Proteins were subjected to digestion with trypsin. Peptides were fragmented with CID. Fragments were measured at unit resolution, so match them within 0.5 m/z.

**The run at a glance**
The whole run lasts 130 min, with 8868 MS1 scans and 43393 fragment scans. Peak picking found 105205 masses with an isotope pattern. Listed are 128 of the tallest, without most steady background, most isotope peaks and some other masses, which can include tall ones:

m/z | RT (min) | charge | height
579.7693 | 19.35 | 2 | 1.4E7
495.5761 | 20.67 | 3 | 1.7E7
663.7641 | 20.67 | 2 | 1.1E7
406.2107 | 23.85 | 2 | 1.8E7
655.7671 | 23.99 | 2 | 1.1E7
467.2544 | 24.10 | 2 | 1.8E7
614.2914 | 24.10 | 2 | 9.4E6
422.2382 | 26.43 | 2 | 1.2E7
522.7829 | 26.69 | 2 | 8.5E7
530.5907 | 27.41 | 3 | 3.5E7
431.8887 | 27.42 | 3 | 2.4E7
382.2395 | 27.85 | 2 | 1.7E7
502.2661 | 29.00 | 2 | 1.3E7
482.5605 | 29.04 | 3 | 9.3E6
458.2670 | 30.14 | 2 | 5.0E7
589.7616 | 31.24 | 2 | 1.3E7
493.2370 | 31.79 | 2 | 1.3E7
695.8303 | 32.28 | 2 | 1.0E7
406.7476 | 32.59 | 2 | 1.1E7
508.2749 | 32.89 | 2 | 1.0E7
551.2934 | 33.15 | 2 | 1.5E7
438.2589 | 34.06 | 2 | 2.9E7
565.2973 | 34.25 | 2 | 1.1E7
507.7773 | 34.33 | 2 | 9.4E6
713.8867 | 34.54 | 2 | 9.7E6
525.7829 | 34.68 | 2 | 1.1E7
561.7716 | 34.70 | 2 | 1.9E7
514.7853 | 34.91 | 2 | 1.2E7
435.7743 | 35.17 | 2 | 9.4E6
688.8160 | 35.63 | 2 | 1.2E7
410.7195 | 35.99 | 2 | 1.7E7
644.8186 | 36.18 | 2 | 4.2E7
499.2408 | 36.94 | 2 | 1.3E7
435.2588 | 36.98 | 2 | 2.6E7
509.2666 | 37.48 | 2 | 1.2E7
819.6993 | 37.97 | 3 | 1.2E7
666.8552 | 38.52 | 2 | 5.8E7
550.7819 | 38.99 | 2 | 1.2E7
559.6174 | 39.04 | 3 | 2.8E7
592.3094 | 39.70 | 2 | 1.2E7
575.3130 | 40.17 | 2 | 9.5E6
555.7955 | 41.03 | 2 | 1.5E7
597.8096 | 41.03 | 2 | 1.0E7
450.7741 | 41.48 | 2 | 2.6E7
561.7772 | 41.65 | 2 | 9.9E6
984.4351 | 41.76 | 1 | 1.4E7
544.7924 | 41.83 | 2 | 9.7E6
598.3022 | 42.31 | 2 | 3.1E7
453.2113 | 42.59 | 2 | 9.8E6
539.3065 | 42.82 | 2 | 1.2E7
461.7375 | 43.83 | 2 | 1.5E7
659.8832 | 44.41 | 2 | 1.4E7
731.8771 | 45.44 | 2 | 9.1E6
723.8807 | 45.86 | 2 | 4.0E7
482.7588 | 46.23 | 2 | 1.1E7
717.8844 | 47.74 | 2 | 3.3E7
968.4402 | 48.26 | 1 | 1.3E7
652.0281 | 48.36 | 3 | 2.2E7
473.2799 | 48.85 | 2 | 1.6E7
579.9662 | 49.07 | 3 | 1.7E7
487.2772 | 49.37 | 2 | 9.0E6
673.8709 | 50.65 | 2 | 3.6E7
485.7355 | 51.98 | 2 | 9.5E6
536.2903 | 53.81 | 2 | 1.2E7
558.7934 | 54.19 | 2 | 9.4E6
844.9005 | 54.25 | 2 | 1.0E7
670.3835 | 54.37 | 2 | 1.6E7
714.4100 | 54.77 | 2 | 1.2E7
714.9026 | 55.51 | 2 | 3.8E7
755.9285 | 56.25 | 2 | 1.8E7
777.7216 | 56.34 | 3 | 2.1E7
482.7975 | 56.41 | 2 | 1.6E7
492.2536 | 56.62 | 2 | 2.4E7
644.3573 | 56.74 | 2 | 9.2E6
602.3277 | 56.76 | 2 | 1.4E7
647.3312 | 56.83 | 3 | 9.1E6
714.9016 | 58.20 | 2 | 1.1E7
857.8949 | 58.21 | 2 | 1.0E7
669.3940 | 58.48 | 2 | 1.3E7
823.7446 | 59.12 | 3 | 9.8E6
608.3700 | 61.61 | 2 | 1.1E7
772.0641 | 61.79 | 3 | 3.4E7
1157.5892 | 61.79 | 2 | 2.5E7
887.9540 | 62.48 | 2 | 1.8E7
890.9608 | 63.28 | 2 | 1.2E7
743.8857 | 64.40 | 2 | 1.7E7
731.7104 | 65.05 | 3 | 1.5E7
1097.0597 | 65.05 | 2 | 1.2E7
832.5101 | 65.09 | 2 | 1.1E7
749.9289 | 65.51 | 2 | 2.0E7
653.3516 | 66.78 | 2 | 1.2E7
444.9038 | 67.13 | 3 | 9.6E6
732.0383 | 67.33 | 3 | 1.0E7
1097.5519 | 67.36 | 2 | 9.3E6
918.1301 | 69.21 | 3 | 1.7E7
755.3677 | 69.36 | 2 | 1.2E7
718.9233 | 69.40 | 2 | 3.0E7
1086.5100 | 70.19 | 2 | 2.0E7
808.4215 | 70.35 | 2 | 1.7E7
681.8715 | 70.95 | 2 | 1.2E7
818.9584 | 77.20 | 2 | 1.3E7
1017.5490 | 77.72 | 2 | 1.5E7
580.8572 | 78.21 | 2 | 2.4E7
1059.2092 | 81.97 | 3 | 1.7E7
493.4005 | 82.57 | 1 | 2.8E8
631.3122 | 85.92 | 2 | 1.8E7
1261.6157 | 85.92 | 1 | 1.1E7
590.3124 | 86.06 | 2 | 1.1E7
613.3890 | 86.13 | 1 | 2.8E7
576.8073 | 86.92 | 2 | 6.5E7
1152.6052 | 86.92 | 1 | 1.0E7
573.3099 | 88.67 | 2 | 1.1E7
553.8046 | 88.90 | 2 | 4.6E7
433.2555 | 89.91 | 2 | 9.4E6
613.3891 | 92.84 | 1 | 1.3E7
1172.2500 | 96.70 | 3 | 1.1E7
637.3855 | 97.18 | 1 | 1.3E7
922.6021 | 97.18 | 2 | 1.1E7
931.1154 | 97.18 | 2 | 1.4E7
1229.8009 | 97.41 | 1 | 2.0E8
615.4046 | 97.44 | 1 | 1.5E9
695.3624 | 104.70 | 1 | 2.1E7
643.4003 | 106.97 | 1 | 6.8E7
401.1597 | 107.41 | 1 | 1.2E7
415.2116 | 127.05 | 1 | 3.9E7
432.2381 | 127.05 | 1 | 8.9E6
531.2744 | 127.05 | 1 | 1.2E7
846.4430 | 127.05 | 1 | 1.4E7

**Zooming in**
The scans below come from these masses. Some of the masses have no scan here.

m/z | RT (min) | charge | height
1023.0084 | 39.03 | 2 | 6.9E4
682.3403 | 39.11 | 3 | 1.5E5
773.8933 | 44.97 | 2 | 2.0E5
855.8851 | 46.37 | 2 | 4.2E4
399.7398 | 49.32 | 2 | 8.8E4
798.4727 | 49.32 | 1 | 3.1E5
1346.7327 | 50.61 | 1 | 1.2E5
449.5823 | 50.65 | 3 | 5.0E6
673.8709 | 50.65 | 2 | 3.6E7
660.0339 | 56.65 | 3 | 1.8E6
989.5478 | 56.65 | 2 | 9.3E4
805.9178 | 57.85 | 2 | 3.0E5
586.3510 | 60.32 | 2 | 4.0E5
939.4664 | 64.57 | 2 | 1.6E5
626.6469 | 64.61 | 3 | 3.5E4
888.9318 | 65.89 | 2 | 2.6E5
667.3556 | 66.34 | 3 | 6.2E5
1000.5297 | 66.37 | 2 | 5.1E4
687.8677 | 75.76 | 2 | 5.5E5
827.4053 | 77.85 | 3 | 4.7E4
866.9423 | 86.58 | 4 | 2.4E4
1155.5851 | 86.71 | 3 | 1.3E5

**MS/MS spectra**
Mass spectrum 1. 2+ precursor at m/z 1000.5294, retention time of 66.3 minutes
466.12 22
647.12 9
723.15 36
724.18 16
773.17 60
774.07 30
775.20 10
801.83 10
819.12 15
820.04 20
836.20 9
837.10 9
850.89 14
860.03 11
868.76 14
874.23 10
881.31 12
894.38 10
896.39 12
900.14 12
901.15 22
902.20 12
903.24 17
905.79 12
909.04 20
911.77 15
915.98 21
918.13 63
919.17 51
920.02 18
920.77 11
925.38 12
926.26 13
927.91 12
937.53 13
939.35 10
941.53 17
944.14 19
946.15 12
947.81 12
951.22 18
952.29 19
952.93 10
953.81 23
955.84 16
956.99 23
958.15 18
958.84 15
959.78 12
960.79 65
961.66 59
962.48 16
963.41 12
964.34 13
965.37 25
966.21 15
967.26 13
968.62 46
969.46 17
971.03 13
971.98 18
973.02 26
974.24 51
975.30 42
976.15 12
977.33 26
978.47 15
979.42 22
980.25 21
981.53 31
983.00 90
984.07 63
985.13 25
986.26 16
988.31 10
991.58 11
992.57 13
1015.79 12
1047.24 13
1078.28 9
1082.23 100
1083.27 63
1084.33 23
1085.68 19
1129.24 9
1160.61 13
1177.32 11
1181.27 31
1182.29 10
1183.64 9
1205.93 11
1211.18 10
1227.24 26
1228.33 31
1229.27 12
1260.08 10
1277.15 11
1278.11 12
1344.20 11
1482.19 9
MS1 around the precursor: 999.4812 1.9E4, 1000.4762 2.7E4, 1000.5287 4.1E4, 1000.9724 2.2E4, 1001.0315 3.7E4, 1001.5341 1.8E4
Match: GHSLFNYVPLVPSEEIAK
Estimated confidence: fairly confident
Next best: none
Matched peaks: 773.17 = y7; 774.07 = y7 isotope; 819.12 = b7; 900.14 = b8-H2O; 901.15 = b8-NH3; 902.20 = b8-NH3 isotope; 918.13 = b8; 1082.23 = y10; 1083.27 = y10 isotope; 1181.27 = y11; 1182.29 = y11 isotope; 1227.24 = b11

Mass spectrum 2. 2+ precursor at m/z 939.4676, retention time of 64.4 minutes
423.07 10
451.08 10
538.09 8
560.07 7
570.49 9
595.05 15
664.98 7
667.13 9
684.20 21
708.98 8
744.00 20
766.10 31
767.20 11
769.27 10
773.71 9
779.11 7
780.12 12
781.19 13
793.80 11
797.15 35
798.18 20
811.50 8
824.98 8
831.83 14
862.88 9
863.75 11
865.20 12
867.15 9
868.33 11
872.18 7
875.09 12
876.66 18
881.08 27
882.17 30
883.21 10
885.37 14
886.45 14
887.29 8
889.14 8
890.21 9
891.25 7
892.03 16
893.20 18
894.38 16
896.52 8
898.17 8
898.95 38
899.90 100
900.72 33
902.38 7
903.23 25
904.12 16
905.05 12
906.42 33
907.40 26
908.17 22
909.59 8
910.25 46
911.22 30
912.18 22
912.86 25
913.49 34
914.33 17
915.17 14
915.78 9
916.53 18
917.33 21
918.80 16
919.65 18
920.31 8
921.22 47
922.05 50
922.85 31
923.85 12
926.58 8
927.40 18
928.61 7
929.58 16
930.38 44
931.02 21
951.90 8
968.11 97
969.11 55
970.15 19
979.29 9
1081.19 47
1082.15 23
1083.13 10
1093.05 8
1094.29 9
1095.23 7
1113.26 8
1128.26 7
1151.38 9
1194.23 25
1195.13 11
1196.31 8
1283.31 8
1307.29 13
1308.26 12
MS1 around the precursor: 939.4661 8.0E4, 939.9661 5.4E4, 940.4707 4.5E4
Match: INDEVLLLSDGNGDFTR
Estimated confidence: confident
Next best: none
Matched peaks: 423.07 = y3; 538.09 = y4; 595.05 = y5; 667.13 = b6-NH3; 684.20 = b6; 708.98 = y6; 766.10 = y7; 767.20 = y7 isotope; 769.27 = a7; 779.11 = b7-H2O; 780.12 = b7-NH3; 797.15 = b7; 798.18 = b7 isotope; 881.08 = y8; 893.20 = b8-NH3; 910.25 = b8; 911.22 = b8 isotope; 930.38 = prec-H2O^2+; 968.11 = y9; 969.11 = y9 isotope; 979.29 = b9-H2O; 1081.19 = y10; 1082.15 = y10 isotope; 1094.29 = b10-H2O; 1151.38 = b11-H2O; 1194.23 = y11; 1195.13 = y11 isotope; 1283.31 = b12; 1307.29 = y12; 1308.26 = y12 isotope

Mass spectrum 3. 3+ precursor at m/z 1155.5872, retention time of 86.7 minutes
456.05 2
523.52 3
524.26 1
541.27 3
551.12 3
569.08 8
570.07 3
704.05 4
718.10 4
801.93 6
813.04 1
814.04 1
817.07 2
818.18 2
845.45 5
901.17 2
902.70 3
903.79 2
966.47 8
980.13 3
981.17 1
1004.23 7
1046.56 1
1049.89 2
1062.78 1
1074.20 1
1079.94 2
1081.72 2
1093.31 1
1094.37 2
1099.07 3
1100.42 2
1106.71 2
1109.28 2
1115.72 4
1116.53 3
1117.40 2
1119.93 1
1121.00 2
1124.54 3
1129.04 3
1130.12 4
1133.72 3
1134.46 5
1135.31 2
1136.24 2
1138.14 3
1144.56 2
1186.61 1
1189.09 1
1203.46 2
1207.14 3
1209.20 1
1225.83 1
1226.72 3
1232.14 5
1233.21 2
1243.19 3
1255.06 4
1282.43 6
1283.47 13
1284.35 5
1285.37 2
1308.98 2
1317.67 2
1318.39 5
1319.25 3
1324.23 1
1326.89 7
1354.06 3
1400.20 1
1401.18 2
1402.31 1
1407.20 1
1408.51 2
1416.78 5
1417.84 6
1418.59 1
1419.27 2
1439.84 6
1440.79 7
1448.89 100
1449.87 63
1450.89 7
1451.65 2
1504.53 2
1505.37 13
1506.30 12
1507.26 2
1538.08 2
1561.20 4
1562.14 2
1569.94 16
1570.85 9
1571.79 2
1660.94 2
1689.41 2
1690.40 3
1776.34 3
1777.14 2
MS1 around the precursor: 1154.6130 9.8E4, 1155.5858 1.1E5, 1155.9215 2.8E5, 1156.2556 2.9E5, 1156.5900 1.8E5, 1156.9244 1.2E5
Match: GLGVELPFSGGGLTEM(ox)VDSPVAQNLYVSSIFHK
Estimated confidence: confident
Next best: none
Matched peaks: 456.05 = b5; 551.12 = b6-H2O; 569.08 = b6; 570.07 = b6 isotope; 718.10 = y6; 801.93 = y14^2+; 845.45 = y15^2+; 902.70 = y16^2+; 1243.19 = b25^2+; 1283.47 = y24^2+; 1448.89 = y27^2+; 1505.37 = y28^2+ or y13; 1569.94 = y29^2+

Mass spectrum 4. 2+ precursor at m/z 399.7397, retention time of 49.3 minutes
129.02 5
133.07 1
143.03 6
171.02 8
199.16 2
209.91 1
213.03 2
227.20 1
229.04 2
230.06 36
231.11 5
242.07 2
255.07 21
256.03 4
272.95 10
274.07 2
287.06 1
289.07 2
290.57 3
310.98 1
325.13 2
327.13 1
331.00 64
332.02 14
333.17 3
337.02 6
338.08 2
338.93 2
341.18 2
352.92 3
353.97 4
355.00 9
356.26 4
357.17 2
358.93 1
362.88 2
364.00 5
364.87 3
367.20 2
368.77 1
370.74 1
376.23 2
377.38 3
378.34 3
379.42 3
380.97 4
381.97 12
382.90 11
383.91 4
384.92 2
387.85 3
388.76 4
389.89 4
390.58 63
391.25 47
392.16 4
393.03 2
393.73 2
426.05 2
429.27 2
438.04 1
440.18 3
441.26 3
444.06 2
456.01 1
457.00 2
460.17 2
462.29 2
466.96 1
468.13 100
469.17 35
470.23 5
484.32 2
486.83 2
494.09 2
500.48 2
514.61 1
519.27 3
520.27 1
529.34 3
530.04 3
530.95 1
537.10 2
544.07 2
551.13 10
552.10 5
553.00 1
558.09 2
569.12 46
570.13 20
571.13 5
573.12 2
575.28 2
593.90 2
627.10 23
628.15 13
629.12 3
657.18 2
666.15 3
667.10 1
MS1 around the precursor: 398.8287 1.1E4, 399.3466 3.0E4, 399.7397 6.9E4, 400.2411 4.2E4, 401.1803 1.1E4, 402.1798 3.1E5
Match: IQLLTPN
Estimated confidence: fairly confident
Next best: none
Matched peaks: 230.06 = y2; 331.00 = y3; 337.02 = b3-H2O; 355.00 = b3; 390.58 = prec-H2O^2+; 444.06 = y4; 468.13 = b4; 469.17 = b4 isotope; 551.13 = b5-H2O; 569.12 = b5; 570.13 = b5 isotope; 666.15 = b6; 667.10 = b6 isotope

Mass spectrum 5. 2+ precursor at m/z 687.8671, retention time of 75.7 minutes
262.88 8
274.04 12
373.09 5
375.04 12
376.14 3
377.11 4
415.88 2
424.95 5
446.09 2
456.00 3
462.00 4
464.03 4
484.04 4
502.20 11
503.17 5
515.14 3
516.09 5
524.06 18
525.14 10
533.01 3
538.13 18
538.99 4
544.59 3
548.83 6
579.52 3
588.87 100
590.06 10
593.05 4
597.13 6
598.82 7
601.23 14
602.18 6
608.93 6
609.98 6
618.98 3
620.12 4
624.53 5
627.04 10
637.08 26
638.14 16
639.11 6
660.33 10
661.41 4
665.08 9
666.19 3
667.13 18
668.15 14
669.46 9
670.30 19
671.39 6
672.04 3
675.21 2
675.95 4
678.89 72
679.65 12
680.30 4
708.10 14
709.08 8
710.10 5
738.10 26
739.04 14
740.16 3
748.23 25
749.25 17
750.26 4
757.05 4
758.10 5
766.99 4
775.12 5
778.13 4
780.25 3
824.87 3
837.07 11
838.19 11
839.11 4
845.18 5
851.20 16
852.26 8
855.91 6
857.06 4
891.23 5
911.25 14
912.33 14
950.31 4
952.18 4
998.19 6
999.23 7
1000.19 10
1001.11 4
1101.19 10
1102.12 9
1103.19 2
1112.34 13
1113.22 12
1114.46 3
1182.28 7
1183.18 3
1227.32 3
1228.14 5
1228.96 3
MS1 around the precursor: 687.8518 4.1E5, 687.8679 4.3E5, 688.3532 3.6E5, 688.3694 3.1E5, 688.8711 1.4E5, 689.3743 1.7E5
Match: (fo)-VAPEVIAEYTVR
Estimated confidence: fairly confident
Next best: none
Matched peaks: 274.04 = y2; 375.04 = y3; 376.14 = y3 isotope; 424.95 = b4; 524.06 = b5; 538.13 = y4; 538.99 = y4 isotope; 588.87 = y10^2+; 637.08 = b6; 667.13 = y5; 678.89 = prec-H2O^2+; 708.10 = b7; 709.08 = b7 isotope; 738.10 = y6; 739.04 = y6 isotope; 837.07 = b8; 851.20 = y7; 852.26 = y7 isotope; 950.31 = y8; 1000.19 = b9; 1001.11 = b9 isotope; 1101.19 = b10; 1102.12 = b10 isotope

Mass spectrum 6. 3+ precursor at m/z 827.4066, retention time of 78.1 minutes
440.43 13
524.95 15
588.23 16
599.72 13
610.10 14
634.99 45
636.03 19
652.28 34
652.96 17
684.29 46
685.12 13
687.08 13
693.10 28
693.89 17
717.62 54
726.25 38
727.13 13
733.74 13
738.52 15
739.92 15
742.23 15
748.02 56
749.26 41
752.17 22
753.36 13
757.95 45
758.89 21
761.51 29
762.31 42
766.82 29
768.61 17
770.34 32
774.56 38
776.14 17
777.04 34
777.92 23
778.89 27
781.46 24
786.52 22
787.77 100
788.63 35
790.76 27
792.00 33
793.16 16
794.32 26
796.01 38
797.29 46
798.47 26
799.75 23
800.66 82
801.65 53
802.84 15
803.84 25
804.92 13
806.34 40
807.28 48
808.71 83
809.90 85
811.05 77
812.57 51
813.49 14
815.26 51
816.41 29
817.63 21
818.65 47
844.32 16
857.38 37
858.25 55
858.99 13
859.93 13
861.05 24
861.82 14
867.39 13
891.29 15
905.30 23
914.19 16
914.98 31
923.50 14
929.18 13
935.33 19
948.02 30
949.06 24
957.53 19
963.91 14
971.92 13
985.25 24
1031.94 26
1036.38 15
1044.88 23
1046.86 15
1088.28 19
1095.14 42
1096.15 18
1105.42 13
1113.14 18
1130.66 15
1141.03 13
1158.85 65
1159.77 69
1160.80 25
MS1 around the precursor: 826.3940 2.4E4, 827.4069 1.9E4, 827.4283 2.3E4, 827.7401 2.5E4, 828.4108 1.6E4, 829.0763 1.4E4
Match: no peptide assigned

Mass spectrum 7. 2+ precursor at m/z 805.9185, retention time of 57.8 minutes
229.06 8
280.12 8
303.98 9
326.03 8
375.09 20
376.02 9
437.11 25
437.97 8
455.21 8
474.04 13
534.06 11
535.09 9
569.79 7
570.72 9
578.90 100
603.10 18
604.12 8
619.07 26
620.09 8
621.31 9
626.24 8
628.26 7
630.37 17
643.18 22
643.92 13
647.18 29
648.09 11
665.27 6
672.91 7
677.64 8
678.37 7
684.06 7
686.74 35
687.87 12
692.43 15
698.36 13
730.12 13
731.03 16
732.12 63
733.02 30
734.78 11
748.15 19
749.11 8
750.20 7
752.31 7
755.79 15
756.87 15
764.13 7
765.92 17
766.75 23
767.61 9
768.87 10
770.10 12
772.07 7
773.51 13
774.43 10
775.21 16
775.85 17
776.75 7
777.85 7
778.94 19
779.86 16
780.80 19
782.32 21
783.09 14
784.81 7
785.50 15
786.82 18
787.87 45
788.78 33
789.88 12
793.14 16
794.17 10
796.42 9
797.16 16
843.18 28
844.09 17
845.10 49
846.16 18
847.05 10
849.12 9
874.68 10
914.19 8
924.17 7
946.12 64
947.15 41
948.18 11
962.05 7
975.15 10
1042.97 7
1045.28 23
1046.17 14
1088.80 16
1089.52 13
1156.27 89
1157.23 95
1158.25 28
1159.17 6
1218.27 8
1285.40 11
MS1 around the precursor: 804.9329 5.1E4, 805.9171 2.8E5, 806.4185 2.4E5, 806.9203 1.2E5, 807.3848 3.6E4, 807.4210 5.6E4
Match: EPVEPLTIEEVAER
Estimated confidence: confident
Next best: none
Matched peaks: 303.98 = y2; 326.03 = b3; 375.09 = y3; 437.11 = b4-H2O; 437.97 = b4-H2O isotope; 474.04 = y4; 534.06 = b5-H2O; 578.90 = y10^2+; 603.10 = y5; 604.12 = y5 isotope; 643.18 = y11^2+; 647.18 = b6-H2O; 648.09 = b6-H2O isotope; 665.27 = b6; 732.12 = y6; 733.02 = y6 isotope; 748.15 = b7-H2O; 749.11 = b7-H2O isotope; 845.10 = y7; 846.16 = y7 isotope; 946.12 = y8; 947.15 = y8 isotope; 1156.27 = y10; 1285.40 = y11

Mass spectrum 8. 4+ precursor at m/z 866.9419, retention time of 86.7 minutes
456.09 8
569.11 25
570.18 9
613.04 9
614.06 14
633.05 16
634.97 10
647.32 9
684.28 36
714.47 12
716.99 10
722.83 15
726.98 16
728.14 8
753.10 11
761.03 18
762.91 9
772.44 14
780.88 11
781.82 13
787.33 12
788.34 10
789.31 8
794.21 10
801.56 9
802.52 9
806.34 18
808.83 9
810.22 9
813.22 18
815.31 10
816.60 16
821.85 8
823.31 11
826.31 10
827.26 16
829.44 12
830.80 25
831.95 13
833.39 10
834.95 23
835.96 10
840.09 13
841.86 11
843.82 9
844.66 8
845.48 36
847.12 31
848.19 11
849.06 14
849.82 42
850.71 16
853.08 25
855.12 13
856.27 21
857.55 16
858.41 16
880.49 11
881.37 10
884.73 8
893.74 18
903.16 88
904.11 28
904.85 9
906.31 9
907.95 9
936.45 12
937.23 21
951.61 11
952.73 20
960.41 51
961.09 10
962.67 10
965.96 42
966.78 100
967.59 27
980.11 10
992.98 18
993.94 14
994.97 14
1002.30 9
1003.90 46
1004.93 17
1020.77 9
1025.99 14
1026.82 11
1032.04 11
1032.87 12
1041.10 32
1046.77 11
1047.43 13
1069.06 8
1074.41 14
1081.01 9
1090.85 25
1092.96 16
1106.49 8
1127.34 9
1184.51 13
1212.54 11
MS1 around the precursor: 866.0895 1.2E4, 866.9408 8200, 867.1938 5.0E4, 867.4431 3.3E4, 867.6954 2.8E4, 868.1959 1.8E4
Match: GLGVELPFSGGGLTEM(ox)VDSPVAQNLYVSSIFHK
Estimated confidence: fairly confident
Next best: none
Matched peaks: 845.48 = y15^2+; 903.16 = y16^2+; 952.73 = y17^2+; 1003.90 = y28^3+; 1025.99 = y18^2+; 1184.51 = b13

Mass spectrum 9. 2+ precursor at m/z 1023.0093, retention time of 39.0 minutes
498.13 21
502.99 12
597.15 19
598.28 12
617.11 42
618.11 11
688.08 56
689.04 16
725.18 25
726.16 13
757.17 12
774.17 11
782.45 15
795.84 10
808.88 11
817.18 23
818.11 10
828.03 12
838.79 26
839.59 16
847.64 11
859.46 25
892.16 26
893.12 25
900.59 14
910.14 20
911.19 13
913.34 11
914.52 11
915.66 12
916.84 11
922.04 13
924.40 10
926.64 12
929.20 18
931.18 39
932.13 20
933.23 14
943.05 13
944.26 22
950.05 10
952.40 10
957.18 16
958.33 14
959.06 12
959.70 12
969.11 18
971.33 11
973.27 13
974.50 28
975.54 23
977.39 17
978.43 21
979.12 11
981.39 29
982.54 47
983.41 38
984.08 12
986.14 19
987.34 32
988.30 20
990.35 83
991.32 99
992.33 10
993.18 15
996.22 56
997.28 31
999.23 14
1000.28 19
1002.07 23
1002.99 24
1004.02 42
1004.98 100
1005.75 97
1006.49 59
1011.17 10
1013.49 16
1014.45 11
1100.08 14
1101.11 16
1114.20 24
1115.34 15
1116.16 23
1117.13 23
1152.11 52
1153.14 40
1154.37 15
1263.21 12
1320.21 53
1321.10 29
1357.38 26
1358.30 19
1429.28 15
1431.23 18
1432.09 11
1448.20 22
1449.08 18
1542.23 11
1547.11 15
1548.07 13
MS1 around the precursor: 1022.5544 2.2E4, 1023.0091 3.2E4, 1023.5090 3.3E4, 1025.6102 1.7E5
Match: ILTAVVQGM(ox)NANEANNDVR
Estimated confidence: confident
Next best: none
Matched peaks: 498.13 = b5; 502.99 = y4; 597.15 = b6; 617.11 = y5; 618.11 = y5 isotope; 688.08 = y6; 689.04 = y6 isotope; 725.18 = b7; 726.16 = b7 isotope; 774.17 = y14^2+; 817.18 = y7; 818.11 = y7 isotope; 929.20 = b9; 931.18 = y8; 932.13 = y8 isotope; 1116.16 = y10; 1263.21 = y11; 1320.21 = y12; 1321.10 = y12 isotope; 1357.38 = b13; 1358.30 = b13 isotope

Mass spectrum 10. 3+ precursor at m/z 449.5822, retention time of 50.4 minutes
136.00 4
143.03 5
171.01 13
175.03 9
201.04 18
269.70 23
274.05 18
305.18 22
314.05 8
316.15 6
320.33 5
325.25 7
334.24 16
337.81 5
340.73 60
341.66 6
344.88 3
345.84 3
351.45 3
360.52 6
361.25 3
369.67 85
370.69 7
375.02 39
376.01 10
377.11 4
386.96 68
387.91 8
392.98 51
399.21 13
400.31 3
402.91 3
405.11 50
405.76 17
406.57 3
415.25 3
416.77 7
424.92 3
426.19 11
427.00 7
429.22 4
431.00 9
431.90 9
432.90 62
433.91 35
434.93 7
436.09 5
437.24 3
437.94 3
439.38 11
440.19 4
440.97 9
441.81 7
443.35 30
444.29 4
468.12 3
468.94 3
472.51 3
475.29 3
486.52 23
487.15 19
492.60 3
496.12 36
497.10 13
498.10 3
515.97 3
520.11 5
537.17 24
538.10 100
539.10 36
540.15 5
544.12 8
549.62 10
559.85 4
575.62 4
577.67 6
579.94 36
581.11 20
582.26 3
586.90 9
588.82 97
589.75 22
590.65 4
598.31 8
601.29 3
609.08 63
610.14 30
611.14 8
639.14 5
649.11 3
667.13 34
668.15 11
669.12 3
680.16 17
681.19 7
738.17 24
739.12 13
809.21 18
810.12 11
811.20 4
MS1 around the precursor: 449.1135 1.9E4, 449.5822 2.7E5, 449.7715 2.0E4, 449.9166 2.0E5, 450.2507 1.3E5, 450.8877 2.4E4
Against scan 5, the neutral mass is about 27.99 Da lighter. The peaks in common include that scan's y2, y3, y4, y5, y6 and y10^2+. Moved by the same mass: that scan's b5 to 496.12, b6 to 609.08, b7 to 680.16, b8 to 809.21.
Match: VAPEVIAEYTVR
Estimated confidence: confident
Next best: none
Matched peaks: 171.01 = b2; 175.03 = y1; 269.70 = y4^2+; 274.05 = y2; 305.18 = b6^2+; 334.24 = y5^2+; 340.73 = b7^2+; 369.67 = y6^2+; 375.02 = y3; 376.01 = y3 isotope; 405.11 = b8^2+; 426.19 = y7^2+; 486.52 = b9^2+; 496.12 = b5; 497.10 = b5 isotope; 520.11 = y4-H2O; 537.17 = b10^2+; 538.10 = y4; 539.10 = y4 isotope; 586.90 = b11^2+; 588.82 = y10^2+; 609.08 = b6; 610.14 = b6 isotope; 649.11 = y5-H2O; 667.13 = y5; 668.15 = y5 isotope; 680.16 = b7; 681.19 = b7 isotope; 738.17 = y6; 739.12 = y6 isotope; 809.21 = b8; 810.12 = b8 isotope

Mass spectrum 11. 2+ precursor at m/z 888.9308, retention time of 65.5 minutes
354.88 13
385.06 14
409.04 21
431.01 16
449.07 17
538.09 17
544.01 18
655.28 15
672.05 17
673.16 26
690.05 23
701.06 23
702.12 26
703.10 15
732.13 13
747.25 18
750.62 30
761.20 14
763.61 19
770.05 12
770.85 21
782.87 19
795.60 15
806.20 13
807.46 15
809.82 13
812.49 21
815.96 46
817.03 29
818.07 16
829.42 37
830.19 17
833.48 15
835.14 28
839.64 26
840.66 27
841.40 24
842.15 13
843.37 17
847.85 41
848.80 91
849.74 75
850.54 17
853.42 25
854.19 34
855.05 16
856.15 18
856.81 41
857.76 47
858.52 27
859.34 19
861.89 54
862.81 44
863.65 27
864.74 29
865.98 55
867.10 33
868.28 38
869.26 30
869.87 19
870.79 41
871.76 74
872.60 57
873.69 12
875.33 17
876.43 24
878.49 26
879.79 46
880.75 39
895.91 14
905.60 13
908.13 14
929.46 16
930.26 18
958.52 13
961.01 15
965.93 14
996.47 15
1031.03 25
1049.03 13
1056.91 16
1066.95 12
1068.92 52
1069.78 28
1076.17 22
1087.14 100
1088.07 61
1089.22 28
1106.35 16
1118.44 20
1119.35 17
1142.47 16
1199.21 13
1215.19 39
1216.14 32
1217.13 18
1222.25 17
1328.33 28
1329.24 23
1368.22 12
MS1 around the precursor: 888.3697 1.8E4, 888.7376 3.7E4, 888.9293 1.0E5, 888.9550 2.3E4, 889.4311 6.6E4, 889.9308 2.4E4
Match: TM(ox)SLLQGTLDYESFR
Estimated confidence: confident
Next best: none
Matched peaks: 409.04 = y3; 431.01 = b4-H2O; 449.07 = b4; 538.09 = y4; 544.01 = b5-H2O or y9^2+; 672.05 = b6-H2O; 673.16 = b6-NH3; 690.05 = b6; 701.06 = y5; 747.25 = b7; 815.96 = y6; 817.03 = y6 isotope; 879.79 = prec-H2O^2+; 1076.17 = b10; 1087.14 = y9; 1088.07 = y9 isotope; 1215.19 = y10; 1216.14 = y10 isotope; 1222.25 = b11-NH3; 1328.33 = y11; 1329.24 = y11 isotope; 1368.22 = b12

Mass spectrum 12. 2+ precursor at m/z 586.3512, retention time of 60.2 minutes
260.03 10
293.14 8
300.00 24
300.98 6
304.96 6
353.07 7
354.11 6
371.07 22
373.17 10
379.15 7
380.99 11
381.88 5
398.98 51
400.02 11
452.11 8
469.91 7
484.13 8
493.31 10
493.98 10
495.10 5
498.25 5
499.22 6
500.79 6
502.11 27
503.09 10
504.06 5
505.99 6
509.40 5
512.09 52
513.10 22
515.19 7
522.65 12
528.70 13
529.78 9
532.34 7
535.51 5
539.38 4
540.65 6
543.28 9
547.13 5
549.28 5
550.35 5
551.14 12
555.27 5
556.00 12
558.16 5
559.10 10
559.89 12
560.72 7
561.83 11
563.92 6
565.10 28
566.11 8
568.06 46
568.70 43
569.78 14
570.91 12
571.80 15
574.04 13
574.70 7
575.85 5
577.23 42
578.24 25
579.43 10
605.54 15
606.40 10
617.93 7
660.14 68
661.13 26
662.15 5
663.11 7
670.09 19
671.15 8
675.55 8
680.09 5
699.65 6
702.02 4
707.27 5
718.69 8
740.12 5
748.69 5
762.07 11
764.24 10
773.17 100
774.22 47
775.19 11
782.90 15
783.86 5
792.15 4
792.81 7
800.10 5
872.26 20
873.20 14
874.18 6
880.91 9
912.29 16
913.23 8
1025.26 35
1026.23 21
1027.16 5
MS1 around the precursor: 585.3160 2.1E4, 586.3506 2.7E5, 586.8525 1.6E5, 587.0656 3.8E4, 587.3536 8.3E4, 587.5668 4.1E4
Match: ADLVLASEIIK
Estimated confidence: confident
Next best: none
Matched peaks: 260.03 = y2; 300.00 = b3; 371.07 = a4; 373.17 = y3; 380.99 = b4-H2O; 398.98 = b4; 400.02 = b4 isotope; 493.31 = y9^2+; 493.98 = b5-H2O; 502.11 = y4; 503.09 = y4 isotope; 512.09 = b5; 513.10 = b5 isotope; 565.10 = b6-H2O; 566.11 = b6-H2O isotope; 577.23 = prec-H2O^2+; 660.14 = y6; 661.13 = y6 isotope; 670.09 = b7; 671.15 = b7 isotope; 773.17 = y7; 774.22 = y7 isotope; 872.26 = y8; 873.20 = y8 isotope; 912.29 = b9; 913.23 = b9 isotope; 1025.26 = b10; 1026.23 = b10 isotope

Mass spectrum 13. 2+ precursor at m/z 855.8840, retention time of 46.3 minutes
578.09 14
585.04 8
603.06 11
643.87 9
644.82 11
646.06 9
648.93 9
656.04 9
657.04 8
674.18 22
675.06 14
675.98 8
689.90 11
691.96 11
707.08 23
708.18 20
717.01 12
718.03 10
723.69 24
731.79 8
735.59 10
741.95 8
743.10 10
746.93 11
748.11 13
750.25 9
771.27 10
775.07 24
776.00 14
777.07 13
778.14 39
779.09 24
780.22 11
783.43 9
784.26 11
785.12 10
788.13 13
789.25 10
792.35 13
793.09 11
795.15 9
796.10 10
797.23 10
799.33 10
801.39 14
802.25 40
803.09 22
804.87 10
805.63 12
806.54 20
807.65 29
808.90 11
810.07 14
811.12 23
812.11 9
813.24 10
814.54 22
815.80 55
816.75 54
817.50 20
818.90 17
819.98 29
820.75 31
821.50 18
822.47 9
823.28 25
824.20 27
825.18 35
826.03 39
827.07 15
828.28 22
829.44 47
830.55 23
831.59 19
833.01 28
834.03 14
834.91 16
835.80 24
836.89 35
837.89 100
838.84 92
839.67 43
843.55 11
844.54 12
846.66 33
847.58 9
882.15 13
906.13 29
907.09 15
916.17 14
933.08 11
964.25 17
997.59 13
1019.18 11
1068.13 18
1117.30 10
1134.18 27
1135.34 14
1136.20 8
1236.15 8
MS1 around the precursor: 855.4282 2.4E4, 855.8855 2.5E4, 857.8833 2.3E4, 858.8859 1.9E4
Match: no confident match

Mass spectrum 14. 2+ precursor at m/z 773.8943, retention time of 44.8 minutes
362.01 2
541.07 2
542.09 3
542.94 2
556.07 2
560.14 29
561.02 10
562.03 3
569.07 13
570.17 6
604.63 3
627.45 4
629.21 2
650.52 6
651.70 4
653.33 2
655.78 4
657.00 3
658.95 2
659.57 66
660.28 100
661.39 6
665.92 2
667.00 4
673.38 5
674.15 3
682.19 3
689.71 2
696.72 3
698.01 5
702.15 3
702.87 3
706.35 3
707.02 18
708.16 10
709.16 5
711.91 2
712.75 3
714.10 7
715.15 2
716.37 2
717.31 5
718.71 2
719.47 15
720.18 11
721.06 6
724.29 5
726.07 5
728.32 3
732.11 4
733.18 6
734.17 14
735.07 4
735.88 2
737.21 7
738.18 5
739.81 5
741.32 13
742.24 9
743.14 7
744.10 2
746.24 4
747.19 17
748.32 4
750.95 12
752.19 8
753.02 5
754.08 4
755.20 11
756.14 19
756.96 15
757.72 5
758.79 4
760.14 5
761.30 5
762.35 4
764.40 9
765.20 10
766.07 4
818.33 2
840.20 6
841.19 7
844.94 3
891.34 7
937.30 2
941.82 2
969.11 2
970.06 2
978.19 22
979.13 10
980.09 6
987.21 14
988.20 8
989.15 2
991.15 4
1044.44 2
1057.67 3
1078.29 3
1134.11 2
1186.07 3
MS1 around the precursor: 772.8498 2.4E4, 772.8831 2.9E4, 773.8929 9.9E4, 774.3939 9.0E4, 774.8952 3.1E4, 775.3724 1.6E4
Match: DLPSGVSLAM(ox)PTSQK
Estimated confidence: confident
Next best: none
Matched peaks: 362.01 = y3; 541.07 = a6; 542.09 = y5-H2O; 560.14 = y5; 561.02 = y5 isotope; 569.07 = b6; 570.17 = b6 isotope; 660.28 = y13^2+; 707.02 = y6; 708.16 = y6 isotope; 760.14 = y7-H2O; 840.20 = b9; 891.34 = y8; 978.19 = y9; 979.13 = y9 isotope; 987.21 = b10; 988.20 = b10 isotope

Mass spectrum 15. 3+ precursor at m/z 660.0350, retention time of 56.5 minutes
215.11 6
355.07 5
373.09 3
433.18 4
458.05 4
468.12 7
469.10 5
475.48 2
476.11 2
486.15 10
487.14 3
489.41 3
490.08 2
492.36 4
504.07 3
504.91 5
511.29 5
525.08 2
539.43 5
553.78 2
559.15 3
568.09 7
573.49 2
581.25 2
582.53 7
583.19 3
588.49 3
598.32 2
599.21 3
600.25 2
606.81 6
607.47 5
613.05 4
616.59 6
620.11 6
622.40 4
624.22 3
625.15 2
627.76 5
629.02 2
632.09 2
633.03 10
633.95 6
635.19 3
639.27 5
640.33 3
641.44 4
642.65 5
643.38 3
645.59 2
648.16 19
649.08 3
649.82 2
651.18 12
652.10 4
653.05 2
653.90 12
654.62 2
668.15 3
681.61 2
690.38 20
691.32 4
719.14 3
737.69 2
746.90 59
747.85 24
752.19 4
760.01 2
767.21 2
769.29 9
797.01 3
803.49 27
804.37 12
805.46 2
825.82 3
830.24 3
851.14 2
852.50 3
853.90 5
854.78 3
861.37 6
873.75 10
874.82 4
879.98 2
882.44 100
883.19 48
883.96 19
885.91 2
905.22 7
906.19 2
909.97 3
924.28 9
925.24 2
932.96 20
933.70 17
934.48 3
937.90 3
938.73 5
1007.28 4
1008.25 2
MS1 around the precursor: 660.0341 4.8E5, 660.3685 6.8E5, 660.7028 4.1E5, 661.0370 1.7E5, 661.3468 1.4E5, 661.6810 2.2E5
Match: ITGTIIDEQPLAIHTIDK
Estimated confidence: confident
Next best: none
Matched peaks: 215.11 = b2; 486.15 = b5 or b9^2+; 633.03 = y11^2+; 690.38 = y12^2+; 746.90 = y13^2+; 803.49 = y14^2+; 873.75 = y16-H2O^2+; 882.44 = y16^2+; 924.28 = y17-H2O^2+; 932.96 = y17^2+

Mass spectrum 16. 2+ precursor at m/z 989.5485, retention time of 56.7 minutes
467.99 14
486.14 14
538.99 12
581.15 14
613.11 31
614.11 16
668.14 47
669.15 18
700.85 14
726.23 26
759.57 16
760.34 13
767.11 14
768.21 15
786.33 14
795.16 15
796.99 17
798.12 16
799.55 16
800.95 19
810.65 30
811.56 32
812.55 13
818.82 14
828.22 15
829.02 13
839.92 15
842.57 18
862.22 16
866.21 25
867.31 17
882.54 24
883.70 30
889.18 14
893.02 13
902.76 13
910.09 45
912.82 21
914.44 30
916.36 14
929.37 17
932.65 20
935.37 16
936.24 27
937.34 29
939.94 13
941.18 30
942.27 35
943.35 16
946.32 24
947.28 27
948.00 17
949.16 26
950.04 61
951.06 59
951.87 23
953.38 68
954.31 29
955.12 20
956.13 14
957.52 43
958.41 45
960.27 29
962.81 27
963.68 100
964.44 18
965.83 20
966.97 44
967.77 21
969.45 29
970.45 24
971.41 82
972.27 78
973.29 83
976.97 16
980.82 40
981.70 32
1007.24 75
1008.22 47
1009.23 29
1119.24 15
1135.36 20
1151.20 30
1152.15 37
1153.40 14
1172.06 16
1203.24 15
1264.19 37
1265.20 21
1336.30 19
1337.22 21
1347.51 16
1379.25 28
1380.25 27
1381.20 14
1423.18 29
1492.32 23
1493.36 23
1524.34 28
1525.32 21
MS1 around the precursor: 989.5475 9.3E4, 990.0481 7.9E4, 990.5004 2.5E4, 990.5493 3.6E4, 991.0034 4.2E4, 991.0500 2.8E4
Match: ITGTIIDEQPLAIHTIDK
Estimated confidence: confident
Next best: none
Matched peaks: 467.99 = b5-H2O; 486.14 = b5; 581.15 = b6-H2O; 613.11 = y5; 614.11 = y5 isotope; 726.23 = y6; 796.99 = y7; 910.09 = y8; 971.41 = b9; 1007.24 = y9; 1008.22 = y9 isotope; 1135.36 = y10; 1264.19 = y11; 1265.20 = y11 isotope; 1347.51 = b13-H2O; 1379.25 = y12; 1380.25 = y12 isotope; 1492.32 = y13; 1493.36 = y13 isotope

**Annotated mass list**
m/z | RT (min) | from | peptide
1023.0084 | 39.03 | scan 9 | ILTAVVQGM(ox)NANEANNDVR
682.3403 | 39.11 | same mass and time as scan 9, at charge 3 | ILTAVVQGM(ox)NANEANNDVR
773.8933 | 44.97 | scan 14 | DLPSGVSLAM(ox)PTSQK
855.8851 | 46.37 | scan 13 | unknown
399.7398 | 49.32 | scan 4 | IQLLTPN
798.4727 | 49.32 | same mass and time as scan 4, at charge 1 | IQLLTPN
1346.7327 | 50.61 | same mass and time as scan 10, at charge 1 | VAPEVIAEYTVR
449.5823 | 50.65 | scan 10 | VAPEVIAEYTVR
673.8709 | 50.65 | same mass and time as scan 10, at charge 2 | VAPEVIAEYTVR
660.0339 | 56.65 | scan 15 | ITGTIIDEQPLAIHTIDK
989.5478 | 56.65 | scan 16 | ITGTIIDEQPLAIHTIDK
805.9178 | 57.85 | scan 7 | EPVEPLTIEEVAER
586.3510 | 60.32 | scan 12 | ADLVLASEIIK
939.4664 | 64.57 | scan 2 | INDEVLLLSDGNGDFTR
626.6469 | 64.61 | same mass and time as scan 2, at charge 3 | INDEVLLLSDGNGDFTR
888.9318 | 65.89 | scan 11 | TM(ox)SLLQGTLDYESFR
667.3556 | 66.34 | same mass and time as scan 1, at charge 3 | GHSLFNYVPLVPSEEIAK
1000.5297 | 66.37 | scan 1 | GHSLFNYVPLVPSEEIAK
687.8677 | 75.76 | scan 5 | (fo)-VAPEVIAEYTVR
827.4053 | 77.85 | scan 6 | unknown
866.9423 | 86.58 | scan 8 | GLGVELPFSGGGLTEM(ox)VDSPVAQNLYVSSIFHK
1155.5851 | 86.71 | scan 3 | GLGVELPFSGGGLTEM(ox)VDSPVAQNLYVSSIFHK